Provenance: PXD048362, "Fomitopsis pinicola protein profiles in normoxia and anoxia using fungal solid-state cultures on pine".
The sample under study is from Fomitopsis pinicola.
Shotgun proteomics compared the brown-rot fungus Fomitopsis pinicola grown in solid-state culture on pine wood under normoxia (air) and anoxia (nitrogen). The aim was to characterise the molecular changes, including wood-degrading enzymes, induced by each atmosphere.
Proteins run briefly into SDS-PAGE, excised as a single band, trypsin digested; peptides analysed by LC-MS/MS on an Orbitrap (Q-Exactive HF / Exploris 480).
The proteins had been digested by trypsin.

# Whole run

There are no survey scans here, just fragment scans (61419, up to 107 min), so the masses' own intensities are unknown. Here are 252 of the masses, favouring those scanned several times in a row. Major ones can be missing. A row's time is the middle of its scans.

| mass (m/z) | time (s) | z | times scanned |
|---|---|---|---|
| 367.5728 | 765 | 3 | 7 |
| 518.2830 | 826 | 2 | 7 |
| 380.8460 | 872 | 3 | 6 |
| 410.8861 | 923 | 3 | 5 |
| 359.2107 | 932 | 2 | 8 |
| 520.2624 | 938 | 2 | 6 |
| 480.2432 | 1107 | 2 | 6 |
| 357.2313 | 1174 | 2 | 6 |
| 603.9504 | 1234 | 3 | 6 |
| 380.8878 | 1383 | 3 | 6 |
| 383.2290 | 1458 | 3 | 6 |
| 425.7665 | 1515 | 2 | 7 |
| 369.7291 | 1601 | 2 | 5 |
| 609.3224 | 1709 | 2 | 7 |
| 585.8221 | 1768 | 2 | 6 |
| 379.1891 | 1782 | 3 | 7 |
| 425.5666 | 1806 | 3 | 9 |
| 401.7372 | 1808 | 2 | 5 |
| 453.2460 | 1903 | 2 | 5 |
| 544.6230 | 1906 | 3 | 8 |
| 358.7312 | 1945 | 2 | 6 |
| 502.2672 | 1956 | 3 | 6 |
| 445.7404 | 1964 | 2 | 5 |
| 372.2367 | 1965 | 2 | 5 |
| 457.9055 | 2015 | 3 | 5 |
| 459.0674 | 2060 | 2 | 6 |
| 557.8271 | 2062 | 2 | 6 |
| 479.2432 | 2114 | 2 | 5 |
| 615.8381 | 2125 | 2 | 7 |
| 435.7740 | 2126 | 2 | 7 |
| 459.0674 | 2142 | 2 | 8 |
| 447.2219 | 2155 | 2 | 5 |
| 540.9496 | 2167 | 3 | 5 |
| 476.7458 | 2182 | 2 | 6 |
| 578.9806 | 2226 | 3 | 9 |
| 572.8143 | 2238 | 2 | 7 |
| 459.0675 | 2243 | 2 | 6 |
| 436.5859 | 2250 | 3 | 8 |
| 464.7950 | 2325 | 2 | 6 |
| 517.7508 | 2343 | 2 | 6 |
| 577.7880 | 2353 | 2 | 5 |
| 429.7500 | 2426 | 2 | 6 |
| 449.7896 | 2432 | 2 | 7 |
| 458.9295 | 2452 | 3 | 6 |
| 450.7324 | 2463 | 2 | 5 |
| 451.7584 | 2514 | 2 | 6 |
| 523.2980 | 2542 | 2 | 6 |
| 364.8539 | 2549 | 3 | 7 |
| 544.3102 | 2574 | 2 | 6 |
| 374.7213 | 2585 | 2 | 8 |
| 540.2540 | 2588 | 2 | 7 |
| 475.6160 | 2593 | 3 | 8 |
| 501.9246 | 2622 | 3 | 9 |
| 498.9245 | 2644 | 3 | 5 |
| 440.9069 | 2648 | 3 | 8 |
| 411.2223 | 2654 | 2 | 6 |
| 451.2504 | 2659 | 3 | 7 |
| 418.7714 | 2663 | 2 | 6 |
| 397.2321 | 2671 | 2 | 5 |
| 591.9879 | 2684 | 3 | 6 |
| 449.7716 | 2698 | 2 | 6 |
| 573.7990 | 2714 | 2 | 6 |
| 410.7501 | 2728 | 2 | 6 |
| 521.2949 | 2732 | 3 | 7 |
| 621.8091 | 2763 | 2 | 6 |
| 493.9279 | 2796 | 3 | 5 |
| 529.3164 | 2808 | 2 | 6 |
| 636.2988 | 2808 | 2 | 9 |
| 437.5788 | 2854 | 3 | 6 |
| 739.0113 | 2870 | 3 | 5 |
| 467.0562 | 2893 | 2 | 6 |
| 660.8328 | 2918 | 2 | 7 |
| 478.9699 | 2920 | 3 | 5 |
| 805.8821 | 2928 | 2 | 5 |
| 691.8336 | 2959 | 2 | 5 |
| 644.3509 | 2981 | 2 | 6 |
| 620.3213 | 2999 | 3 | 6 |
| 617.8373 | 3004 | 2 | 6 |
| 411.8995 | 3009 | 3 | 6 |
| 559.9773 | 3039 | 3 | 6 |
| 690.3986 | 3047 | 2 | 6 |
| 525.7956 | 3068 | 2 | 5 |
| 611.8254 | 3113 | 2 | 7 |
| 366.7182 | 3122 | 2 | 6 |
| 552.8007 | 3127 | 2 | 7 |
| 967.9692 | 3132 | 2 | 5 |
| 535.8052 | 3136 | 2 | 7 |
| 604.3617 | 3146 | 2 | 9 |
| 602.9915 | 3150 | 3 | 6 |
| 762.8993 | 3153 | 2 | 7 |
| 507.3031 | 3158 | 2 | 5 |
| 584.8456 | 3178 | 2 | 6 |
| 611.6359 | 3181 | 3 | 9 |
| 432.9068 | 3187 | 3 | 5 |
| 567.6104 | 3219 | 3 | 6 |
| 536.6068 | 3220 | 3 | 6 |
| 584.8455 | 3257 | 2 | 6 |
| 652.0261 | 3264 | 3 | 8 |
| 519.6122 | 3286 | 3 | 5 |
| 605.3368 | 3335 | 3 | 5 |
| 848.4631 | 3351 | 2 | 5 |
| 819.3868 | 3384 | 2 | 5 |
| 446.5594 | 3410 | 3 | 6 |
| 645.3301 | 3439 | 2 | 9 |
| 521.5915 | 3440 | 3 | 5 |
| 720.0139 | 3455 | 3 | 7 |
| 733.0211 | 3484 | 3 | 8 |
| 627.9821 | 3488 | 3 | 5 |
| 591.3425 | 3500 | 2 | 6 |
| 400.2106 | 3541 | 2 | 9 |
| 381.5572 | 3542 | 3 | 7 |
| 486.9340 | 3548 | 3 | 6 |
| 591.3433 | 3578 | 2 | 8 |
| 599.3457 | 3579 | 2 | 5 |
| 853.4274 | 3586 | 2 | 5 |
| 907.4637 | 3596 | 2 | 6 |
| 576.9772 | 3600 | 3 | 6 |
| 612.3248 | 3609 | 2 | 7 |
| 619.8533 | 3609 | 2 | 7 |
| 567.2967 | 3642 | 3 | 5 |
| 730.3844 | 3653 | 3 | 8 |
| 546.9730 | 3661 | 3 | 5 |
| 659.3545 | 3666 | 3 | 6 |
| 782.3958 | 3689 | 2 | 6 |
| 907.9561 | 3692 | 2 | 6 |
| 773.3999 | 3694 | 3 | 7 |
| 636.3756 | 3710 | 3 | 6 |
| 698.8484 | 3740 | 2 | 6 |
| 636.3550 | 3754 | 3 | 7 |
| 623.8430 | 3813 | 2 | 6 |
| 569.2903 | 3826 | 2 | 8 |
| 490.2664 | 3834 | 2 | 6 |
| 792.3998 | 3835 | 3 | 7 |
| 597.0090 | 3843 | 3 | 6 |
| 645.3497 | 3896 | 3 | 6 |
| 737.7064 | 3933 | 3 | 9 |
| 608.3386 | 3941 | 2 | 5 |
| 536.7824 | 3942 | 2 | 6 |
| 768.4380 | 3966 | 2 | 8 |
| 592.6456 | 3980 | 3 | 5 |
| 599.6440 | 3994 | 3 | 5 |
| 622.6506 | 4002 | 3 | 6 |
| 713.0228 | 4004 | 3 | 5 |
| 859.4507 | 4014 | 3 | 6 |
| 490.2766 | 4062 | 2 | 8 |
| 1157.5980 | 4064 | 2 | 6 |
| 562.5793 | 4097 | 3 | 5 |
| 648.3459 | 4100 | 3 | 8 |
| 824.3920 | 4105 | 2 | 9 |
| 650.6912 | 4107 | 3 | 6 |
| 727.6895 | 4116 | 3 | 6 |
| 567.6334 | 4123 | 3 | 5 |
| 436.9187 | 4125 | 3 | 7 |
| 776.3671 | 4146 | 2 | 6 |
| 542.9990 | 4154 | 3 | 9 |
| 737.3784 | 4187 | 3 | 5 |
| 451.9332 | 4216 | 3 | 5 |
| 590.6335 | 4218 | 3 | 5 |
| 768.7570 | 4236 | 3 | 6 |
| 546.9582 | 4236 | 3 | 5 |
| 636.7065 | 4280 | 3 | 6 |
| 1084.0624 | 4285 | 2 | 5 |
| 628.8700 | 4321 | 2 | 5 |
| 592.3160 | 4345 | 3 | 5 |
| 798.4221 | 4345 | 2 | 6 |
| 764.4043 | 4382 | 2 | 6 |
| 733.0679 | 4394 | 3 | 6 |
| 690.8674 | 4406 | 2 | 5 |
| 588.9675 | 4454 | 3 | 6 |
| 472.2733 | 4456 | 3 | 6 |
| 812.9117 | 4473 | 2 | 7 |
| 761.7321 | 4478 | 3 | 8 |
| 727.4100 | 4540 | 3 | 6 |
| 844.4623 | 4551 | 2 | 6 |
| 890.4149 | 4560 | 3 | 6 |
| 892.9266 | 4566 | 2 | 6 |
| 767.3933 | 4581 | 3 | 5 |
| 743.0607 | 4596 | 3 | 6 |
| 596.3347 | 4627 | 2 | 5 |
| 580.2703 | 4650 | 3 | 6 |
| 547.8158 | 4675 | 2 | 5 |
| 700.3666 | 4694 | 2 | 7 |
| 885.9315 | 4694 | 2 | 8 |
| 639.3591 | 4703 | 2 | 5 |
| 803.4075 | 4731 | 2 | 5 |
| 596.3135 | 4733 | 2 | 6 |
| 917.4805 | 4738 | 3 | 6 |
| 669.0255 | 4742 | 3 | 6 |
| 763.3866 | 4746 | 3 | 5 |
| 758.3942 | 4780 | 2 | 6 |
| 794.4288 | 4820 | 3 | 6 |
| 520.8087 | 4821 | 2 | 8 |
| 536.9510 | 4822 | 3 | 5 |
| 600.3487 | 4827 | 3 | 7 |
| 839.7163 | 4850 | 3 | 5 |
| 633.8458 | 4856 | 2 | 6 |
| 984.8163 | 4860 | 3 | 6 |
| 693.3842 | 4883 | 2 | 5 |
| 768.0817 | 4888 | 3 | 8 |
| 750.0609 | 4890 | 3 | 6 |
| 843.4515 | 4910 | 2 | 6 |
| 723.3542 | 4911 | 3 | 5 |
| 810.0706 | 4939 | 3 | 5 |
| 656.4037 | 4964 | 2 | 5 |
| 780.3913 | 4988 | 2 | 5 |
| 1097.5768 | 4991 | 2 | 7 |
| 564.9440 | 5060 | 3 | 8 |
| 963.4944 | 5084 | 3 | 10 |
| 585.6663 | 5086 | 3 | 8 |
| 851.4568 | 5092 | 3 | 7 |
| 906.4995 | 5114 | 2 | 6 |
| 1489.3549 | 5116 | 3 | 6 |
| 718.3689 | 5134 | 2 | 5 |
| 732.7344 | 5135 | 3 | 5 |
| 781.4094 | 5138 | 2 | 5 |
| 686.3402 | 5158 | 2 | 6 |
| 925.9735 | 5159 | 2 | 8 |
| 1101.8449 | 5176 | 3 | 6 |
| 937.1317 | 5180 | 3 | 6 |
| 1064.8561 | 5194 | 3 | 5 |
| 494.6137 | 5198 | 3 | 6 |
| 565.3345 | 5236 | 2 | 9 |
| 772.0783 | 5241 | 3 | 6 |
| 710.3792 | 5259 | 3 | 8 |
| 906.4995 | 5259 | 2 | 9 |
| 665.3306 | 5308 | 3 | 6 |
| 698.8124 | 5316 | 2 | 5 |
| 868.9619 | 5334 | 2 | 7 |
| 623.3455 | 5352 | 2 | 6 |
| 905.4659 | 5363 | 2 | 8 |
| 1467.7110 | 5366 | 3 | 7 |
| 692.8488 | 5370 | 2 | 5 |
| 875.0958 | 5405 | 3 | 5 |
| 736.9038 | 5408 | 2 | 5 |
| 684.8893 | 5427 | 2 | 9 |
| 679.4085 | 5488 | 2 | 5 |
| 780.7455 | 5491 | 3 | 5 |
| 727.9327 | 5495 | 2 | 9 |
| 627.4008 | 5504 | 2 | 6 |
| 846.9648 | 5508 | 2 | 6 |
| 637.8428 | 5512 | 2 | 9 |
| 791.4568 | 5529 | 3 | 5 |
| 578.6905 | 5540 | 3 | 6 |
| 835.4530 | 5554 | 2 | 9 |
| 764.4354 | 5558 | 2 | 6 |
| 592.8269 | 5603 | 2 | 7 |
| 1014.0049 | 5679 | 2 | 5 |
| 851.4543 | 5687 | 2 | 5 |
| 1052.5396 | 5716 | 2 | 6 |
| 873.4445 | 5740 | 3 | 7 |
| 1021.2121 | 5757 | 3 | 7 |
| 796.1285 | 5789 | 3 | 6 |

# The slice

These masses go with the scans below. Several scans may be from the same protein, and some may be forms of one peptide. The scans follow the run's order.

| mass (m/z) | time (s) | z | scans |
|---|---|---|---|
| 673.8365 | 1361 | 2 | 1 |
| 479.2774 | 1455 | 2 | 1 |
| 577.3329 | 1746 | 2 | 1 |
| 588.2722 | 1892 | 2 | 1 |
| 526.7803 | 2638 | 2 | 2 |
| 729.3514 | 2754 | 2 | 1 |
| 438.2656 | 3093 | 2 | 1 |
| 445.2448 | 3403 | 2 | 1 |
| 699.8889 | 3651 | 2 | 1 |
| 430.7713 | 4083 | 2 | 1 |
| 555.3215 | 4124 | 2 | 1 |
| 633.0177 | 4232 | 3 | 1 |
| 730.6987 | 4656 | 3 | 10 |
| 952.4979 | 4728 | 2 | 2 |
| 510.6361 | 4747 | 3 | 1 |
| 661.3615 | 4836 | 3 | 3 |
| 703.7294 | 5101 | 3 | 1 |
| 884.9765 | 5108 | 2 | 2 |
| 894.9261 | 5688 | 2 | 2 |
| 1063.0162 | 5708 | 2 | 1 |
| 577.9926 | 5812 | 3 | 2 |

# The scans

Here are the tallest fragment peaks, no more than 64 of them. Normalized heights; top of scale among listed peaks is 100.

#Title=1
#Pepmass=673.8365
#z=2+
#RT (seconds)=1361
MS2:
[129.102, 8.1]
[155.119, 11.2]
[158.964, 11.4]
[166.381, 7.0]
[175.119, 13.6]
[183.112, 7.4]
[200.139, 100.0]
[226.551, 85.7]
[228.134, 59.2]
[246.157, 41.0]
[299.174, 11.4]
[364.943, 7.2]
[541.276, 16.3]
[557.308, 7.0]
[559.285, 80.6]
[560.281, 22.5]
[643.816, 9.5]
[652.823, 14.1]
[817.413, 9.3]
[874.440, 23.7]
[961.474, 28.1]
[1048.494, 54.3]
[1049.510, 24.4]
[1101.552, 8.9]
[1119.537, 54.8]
Peak annotations:
y1	175.119
a2	200.139
b2	228.134
y2	246.157
b3	299.174
y12 2+	560.281
y8	817.413
y9	874.440
y10	961.474
y11	1048.494
y12	1119.537
Hits:
1. NIASSGGTANIDAR (confidence 0.99)

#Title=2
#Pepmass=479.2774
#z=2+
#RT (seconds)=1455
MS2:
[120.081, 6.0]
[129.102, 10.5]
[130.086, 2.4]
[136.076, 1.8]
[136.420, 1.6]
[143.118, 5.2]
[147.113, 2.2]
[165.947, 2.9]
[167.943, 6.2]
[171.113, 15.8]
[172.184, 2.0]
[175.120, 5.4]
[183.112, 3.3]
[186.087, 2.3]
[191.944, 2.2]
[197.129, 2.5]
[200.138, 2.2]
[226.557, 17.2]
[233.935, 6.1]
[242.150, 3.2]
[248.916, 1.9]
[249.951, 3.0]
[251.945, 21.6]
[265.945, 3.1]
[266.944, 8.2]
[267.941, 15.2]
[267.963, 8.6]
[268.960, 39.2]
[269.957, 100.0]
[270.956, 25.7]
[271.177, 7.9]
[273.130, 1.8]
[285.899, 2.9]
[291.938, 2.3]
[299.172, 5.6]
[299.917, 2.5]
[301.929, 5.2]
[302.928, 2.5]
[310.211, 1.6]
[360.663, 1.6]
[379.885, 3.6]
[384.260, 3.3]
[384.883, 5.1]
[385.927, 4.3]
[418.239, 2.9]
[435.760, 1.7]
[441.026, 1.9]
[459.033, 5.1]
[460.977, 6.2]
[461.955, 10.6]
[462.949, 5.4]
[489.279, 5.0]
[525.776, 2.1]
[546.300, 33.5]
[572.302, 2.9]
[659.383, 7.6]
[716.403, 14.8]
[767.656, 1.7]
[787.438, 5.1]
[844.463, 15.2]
Peak annotations:
a2	143.118
b2	171.113
y1	175.120
int GAG	186.087
b3	242.150
a4	271.177
b4	299.172
y4	418.239
y5	489.279
y6	546.300
y7	659.383
y8	716.403
y9	787.438
y10	844.463
Hits:
1. LGAGLGATAAR (confidence 0.99)

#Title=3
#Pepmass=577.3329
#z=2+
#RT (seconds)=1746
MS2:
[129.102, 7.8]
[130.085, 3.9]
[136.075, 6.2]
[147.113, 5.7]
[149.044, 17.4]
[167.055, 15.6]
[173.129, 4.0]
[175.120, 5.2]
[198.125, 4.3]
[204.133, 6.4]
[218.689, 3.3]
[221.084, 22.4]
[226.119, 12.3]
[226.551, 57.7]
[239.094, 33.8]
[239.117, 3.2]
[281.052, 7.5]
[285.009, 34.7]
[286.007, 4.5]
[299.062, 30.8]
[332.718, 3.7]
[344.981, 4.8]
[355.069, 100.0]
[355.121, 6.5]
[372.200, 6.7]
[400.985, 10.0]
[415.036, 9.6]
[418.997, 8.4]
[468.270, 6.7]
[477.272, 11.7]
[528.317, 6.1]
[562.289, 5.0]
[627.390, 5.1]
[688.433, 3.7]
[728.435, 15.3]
Peak annotations:
y1-H2O	129.102
y1-NH3	130.085
y1	147.113
a2	173.129
y2	204.133
y10-H2O 2+	468.270
y10 2+	477.272
y6	528.317
y7	627.390
y8	728.435
Hits:
1. LSPQTVGPAVGK (confidence 0.90)

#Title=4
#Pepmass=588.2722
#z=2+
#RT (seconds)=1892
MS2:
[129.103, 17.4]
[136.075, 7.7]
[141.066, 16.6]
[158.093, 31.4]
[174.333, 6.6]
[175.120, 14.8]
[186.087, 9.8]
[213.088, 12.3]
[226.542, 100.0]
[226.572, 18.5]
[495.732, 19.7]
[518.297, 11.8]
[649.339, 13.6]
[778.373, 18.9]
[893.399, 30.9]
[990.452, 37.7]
Peak annotations:
a2	158.093
y1	175.120
b2	186.087
int PD	213.088
y8 2+	495.732
y4	518.297
y5	649.339
y6	778.373
y7	893.399
y8	990.452
Hits:
1. NAPDEMTEIR (confidence 0.99)

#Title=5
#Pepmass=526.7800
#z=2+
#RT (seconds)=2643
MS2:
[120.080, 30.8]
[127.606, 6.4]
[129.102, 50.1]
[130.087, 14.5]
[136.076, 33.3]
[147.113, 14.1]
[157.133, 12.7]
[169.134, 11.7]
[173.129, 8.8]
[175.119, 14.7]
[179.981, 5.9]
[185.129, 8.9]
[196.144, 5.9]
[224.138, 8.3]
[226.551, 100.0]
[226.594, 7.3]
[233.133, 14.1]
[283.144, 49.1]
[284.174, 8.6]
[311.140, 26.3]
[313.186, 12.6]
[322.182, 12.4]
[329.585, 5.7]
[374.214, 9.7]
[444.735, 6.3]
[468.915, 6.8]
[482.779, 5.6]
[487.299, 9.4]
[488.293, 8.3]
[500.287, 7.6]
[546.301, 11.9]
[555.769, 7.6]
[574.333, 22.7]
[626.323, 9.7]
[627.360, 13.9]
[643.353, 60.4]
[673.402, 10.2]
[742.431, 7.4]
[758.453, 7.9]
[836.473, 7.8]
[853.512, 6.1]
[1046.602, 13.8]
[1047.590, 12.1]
Peak annotations:
imm F	120.080
imm Y	136.076
y1	175.119
a2	283.144
b2	311.140
y6 2+	322.182
y8-NH3 2+	444.735
y5	546.301
y6-NH3	626.323
y6	643.353
y7	742.431
Hits:
1. FYVPGTVNR (confidence 0.99)
Likely interfering peptide: M[Oxidation]IGSKPLYVSLAQR (3+, m/z 526.96): y3 374.214, y4 487.299, y5 574.333, y6 673.402, y9 1046.602

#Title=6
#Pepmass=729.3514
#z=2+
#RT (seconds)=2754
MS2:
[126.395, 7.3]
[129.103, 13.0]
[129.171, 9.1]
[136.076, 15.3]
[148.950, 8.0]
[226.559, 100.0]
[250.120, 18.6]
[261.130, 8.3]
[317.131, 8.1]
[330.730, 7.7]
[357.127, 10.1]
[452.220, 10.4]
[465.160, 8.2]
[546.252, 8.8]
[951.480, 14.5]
Peak annotations:
y1-H2O	129.103
imm Y	136.076
a2	250.120
y4	452.220
y9	951.480
Hits:
1. NYTQSLEVASMSK (confidence 0.60)

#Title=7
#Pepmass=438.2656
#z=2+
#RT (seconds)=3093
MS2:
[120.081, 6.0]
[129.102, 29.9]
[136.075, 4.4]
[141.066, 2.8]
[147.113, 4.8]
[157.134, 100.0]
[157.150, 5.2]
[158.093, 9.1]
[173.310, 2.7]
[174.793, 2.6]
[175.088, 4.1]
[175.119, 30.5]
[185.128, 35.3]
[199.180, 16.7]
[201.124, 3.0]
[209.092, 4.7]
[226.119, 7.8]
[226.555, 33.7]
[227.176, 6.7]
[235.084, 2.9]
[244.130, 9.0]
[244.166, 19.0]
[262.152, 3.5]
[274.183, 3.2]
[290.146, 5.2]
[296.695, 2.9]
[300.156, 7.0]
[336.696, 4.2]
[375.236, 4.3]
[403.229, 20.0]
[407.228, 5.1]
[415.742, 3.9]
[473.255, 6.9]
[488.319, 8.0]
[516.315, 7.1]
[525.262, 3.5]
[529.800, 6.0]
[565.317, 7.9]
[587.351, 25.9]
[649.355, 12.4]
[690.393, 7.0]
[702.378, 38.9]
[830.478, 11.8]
Peak annotations:
y1-H2O	129.102
imm Y	136.075
y1	147.113
a2	199.180
b2	227.176
y2	244.166
y3	407.228
y5	649.355
Hits:
1. LLLEYPK (confidence 0.90)
Likely interfering peptide: ALAIDKDALLDR (3+, m/z 438.59): y1 175.119, b2 185.128, y2 290.146, y3 403.229, y4 516.315, y5 587.351, y6 702.378, y7 830.478

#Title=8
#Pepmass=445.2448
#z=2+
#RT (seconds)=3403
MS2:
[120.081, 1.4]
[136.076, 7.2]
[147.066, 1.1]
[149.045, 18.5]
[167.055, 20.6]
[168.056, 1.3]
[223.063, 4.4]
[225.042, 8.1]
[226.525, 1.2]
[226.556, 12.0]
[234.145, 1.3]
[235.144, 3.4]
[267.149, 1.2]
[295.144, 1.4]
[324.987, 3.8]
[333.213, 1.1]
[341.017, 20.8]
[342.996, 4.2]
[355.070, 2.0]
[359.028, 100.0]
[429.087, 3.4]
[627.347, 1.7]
Peak annotations:
imm F	120.081
imm Y	136.076
y2	234.145
a2	235.144
y3	333.213
y5	627.347
Hits:
1. YVFFVSK (confidence 0.90)

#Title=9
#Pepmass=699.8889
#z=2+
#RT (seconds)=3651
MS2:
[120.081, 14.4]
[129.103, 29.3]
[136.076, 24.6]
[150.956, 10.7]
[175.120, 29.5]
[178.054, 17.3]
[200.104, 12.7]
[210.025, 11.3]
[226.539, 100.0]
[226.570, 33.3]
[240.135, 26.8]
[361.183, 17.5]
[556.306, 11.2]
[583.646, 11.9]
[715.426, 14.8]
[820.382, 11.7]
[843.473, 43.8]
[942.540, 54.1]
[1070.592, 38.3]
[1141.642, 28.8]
Peak annotations:
y1	175.120
int AQ	200.104
b3-H2O	240.135
y3	361.183
b6	556.306
y7	843.473
y8	942.540
y9	1070.592
y10	1141.642
Hits:
1. ASVAQVQQILGER (confidence 0.99)

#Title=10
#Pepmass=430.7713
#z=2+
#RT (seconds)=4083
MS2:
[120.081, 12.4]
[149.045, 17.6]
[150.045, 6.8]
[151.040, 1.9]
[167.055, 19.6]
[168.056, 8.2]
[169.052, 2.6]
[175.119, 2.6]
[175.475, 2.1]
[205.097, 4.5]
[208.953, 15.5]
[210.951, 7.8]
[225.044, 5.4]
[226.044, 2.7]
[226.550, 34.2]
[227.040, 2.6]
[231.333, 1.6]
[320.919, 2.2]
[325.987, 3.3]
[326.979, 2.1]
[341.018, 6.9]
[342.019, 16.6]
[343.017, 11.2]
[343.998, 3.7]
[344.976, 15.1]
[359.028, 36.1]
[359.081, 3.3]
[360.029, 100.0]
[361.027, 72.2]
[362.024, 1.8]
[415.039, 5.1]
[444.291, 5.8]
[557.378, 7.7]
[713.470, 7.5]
Peak annotations:
imm F	120.081
y1	175.119
b2	205.097
y4	444.291
y5	557.378
y7	713.470
Hits:
1. FGVLGLVR (confidence 0.90)

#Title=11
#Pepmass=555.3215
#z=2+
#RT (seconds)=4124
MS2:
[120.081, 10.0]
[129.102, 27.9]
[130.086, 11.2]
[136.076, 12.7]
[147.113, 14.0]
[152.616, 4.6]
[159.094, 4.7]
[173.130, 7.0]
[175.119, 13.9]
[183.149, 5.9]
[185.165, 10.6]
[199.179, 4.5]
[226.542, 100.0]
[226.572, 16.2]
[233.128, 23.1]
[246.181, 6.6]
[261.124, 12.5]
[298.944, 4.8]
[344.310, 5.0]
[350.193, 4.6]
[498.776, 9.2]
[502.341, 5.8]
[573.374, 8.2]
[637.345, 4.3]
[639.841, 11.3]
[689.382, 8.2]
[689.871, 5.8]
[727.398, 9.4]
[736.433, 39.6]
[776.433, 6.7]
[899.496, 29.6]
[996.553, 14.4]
Peak annotations:
imm Y	136.076
y1	175.119
a2	183.149
y8 2+	498.776
y4	502.341
y5	573.374
y6	736.433
y7	899.496
y8	996.553
Hits:
1. IPYYATLLR (confidence 0.99)

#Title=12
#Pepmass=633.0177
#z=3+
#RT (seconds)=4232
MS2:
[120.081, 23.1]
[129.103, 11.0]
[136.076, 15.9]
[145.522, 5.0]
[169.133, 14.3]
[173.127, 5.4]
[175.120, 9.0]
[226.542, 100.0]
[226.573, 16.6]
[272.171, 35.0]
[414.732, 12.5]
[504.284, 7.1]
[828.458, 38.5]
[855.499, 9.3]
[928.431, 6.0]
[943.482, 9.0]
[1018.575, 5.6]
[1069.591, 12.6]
Peak annotations:
y1	175.120
y7 2+	414.732
y4	504.284
y7	828.458
b8	855.499
y8	943.482
b10	1069.591
Hits:
1. KSIINLGEVDPVQELSR (confidence 0.90)

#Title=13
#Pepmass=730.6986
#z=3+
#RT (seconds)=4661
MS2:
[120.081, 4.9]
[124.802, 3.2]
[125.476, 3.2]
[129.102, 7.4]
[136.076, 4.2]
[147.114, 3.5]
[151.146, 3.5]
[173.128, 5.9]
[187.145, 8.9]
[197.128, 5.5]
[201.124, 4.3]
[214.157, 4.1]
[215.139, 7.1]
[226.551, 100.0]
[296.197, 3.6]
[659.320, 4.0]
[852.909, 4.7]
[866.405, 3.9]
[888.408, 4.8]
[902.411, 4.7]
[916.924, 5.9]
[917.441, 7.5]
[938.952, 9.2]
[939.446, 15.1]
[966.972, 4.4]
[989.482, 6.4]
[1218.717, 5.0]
Peak annotations: no ion series assigned
Hits: no confident match

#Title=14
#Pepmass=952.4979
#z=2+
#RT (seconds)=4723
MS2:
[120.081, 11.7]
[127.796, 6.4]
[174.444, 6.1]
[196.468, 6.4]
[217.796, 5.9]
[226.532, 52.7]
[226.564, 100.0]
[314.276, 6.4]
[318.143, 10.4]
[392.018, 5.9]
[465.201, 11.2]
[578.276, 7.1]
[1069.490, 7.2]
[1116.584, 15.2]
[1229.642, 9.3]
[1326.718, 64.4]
Peak annotations:
imm F	120.081
b3-H2O	318.143
b4	465.201
b5	578.276
y11	1116.584
y13	1326.718
Hits:
1. TSFELPLSQVANSNIAGR (confidence 0.60)

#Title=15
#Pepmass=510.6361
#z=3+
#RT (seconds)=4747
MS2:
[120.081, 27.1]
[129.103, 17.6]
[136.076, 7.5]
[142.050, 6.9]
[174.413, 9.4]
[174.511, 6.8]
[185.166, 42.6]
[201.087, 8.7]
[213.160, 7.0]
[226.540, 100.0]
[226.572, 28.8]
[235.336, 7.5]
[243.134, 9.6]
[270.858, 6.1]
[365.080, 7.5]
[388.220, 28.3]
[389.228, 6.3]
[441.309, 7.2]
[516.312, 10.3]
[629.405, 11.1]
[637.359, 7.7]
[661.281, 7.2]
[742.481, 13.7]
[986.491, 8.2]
Peak annotations:
imm F	120.081
y1-H2O	129.103
a2	185.166
b2	213.160
y4	388.220
y5	516.312
y6	629.405
y7	742.481
Hits:
1. VLEAFDLLLKPGSK (confidence 0.90)

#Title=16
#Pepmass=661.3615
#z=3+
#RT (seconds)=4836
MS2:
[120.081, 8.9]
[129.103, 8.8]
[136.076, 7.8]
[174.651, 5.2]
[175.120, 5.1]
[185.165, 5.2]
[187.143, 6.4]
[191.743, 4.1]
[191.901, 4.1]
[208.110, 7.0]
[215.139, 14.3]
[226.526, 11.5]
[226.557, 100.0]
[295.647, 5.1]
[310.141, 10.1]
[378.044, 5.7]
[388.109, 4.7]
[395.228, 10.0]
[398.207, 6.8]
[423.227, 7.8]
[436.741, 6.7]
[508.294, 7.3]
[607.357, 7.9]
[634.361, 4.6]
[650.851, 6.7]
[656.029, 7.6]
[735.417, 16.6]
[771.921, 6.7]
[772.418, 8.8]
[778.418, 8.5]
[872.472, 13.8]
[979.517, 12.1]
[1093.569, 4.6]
Peak annotations:
imm F	120.081
y1	175.120
b2-H2O	208.110
b3-NH3	310.141
b4-NH3	423.227
y7 2+	436.741
y4	508.294
y5	607.357
y11 2+	650.851
y6	735.417
y13 2+	771.921
y13 2+ iso1	772.418
b14-H2O 2+	778.418
y7	872.472
b9-H2O	979.517
b10-NH3	1093.569
Hits:
1. QPTLIELSDIHQVVFSR (confidence 0.90)

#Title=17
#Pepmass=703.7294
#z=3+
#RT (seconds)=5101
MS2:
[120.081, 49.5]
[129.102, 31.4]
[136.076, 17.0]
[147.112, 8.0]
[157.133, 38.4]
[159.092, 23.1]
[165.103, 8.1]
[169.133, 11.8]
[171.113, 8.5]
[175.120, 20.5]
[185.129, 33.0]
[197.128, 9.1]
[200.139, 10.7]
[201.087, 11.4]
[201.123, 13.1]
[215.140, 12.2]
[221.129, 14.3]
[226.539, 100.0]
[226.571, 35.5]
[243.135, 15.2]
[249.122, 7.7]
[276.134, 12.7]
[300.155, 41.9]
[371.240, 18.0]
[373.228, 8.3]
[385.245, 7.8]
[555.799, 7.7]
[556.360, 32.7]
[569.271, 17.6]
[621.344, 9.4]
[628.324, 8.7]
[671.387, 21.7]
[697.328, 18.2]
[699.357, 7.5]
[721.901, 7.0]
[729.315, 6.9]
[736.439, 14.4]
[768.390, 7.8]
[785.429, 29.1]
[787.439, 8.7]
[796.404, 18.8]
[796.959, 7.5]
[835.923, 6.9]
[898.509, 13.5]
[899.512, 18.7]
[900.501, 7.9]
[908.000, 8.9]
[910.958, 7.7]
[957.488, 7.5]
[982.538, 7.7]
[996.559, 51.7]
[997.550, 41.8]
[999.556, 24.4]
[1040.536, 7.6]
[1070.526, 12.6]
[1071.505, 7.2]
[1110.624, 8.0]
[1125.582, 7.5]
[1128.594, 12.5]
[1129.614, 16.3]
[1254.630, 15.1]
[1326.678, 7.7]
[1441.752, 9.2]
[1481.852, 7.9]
Compared with scan 11, this peptide measures about 999.54 Da heavier. Shared peaks include scan 11's y1, y6, y7 and y8.
Peak annotations:
imm F	120.081
imm Y	136.076
b2	171.113
y1	175.120
b6	628.324
y6	736.439
y13-NH3 2+	796.959
y7	899.512
b9-H2O	982.538
y8	996.559
y12	1481.852
Hits:
1. IGVTEQPFKIPYYATLLR (confidence 0.85)

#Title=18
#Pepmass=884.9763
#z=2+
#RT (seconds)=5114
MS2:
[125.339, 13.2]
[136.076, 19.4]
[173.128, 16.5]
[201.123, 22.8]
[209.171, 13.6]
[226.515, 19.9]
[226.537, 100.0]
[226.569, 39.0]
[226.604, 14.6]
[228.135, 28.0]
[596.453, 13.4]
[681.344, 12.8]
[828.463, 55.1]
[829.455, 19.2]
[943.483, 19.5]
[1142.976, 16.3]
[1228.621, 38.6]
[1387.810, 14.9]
Peak annotations:
a2	173.128
b2	201.123
y7	828.463
y8	943.483
y11	1228.621
Hits:
1. SIINLGEVDPVQELSR (confidence 0.90)

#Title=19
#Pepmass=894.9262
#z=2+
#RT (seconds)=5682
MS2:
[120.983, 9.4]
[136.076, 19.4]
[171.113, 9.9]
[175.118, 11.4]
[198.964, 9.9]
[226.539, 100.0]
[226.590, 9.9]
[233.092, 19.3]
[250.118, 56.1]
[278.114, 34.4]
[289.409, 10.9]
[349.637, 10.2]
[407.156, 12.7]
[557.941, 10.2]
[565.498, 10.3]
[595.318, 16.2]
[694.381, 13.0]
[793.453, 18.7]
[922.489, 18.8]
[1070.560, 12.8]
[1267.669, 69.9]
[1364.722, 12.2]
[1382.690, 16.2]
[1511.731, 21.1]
Peak annotations:
imm Y	136.076
y1	175.118
a2	250.118
b2	278.114
b3	407.156
y5	595.318
y6	694.381
y7	793.453
y8	922.489
y11	1267.669
y12	1382.690
y13	1511.731
Hits:
1. NYEDPTFEVVSSVFR (confidence 0.99)

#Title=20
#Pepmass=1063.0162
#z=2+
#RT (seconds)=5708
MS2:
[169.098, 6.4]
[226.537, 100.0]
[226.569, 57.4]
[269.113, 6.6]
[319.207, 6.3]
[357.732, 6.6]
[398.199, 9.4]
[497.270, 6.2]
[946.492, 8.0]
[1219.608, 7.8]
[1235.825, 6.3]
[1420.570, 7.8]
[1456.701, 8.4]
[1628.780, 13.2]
Peak annotations:
b2	169.098
b5	398.199
b6	497.270
y12	1456.701
y14	1628.780
Hits:
1. APTGAVGDSTFDAFQWDVLK (confidence 0.60)

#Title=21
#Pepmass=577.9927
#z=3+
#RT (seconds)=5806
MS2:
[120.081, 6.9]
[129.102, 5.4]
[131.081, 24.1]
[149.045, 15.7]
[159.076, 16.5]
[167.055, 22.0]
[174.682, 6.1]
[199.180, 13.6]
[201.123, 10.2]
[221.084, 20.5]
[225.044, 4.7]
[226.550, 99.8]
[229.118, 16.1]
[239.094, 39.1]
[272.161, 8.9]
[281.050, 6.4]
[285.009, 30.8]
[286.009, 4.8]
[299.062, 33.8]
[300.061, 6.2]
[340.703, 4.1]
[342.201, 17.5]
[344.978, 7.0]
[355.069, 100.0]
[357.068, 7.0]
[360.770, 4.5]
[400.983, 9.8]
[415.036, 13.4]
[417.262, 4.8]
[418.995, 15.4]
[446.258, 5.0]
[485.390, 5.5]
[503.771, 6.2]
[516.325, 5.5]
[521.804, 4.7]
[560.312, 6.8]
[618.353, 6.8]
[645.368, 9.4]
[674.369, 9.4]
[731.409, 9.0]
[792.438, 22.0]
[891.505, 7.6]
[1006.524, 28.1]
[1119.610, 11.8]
Peak annotations:
imm F	120.081
y1-H2O	129.102
a2	131.081
b2	159.076
b3	272.161
int ILD	342.201
y3	417.262
y7 2+	446.258
y8 2+	503.771
y4	516.325
y9 2+	560.312
y5	645.368
y11 2+	674.369
y6	792.438
y7	891.505
y8	1006.524
y9	1119.610
Hits:
1. SAILDIIDVFEVNRK (confidence 0.85)
2. SAILDILDVFEVNRK (confidence 0.15)

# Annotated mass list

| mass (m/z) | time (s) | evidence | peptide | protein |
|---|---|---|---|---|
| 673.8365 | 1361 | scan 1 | NIASSGGTANIDAR | MIF4G domain-containing protein (S8FY88) |
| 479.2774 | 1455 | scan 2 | LGAGLGATAAR | FACT complex subunit POB3 (S8E236) |
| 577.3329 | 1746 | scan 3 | LSPQTVGPAVGK | MIF4G domain-containing protein (S8FY88) |
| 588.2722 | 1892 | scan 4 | NAPDEMTEIR | FACT complex subunit POB3 (S8E236) |
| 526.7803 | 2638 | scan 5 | FYVPGTVNR | FACT complex subunit POB3 (S8E236) |
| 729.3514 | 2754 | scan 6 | NYTQSLEVASMSK (uncertain) | MIF4G domain-containing protein (S8FY88), if the peptide is right |
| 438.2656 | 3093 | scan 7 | LLLEYPK | MIF4G domain-containing protein (S8FY88) |
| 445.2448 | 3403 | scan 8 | YVFFVSK | FACT complex subunit POB3 (S8E236) |
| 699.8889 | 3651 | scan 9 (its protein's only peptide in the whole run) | ASVAQVQQILGER | C-factor (S8FMK9) (rests on one peptide) |
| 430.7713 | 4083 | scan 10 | FGVLGLVR | NAD-binding protein (S8DT73) |
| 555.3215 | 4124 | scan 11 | IPYYATLLR | MIF4G domain-containing protein (S8FY88) |
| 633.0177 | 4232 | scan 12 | KSIINLGEVDPVQELSR | MIF4G domain-containing protein (S8FY88) |
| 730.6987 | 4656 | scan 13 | unlabelled | - |
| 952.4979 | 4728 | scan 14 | TSFELPLSQVANSNIAGR (uncertain) | FACT complex subunit POB3 (S8E236), if the peptide is right |
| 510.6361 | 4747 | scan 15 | VLEAFDLLLKPGSK | NAD-binding protein (S8DT73) |
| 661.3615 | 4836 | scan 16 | QPTLIELSDIHQVVFSR | FACT complex subunit POB3 (S8E236) |
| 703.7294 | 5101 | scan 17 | IGVTEQPFKIPYYATLLR | MIF4G domain-containing protein (S8FY88) |
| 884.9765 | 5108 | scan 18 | SIINLGEVDPVQELSR | MIF4G domain-containing protein (S8FY88) |
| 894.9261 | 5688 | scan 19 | NYEDPTFEVVSSVFR | FACT complex subunit POB3 (S8E236) |
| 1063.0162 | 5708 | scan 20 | APTGAVGDSTFDAFQWDVLK (uncertain) | MIF4G domain-containing protein (S8FY88), if the peptide is right |
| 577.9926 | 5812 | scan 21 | SAILDIIDVFEVNRK | MIF4G domain-containing protein (S8FY88) |

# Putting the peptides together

- Scans 1, 3, 7, 11, 12, 17, 18 and 21: 8 peptides of MIF4G domain-containing protein (FOMPIDRAFT_1116698, S8FY88, Fomitopsis schrenkii). These scans cover residues 38-54, 83-100, 348-362, 367-373, 434-445 and 629-642 of its 890 residues. Scans 6 and 20 may belong here too.
- Scans 2, 4, 5, 8, 16 and 19: 6 peptides of FACT complex subunit POB3 (FOMPIDRAFT_1128358, S8E236, Fomitopsis schrenkii). These scans cover residues 161-179, 323-337 and 376-410 of its 616 residues. Scan 14 may belong here too.
- Scans 10 and 15: 2 peptides of NAD-binding protein (FOMPIDRAFT_55339, S8DT73, Fomitopsis schrenkii). These scans cover residues 153-160 and 206-219 of its 253 residues.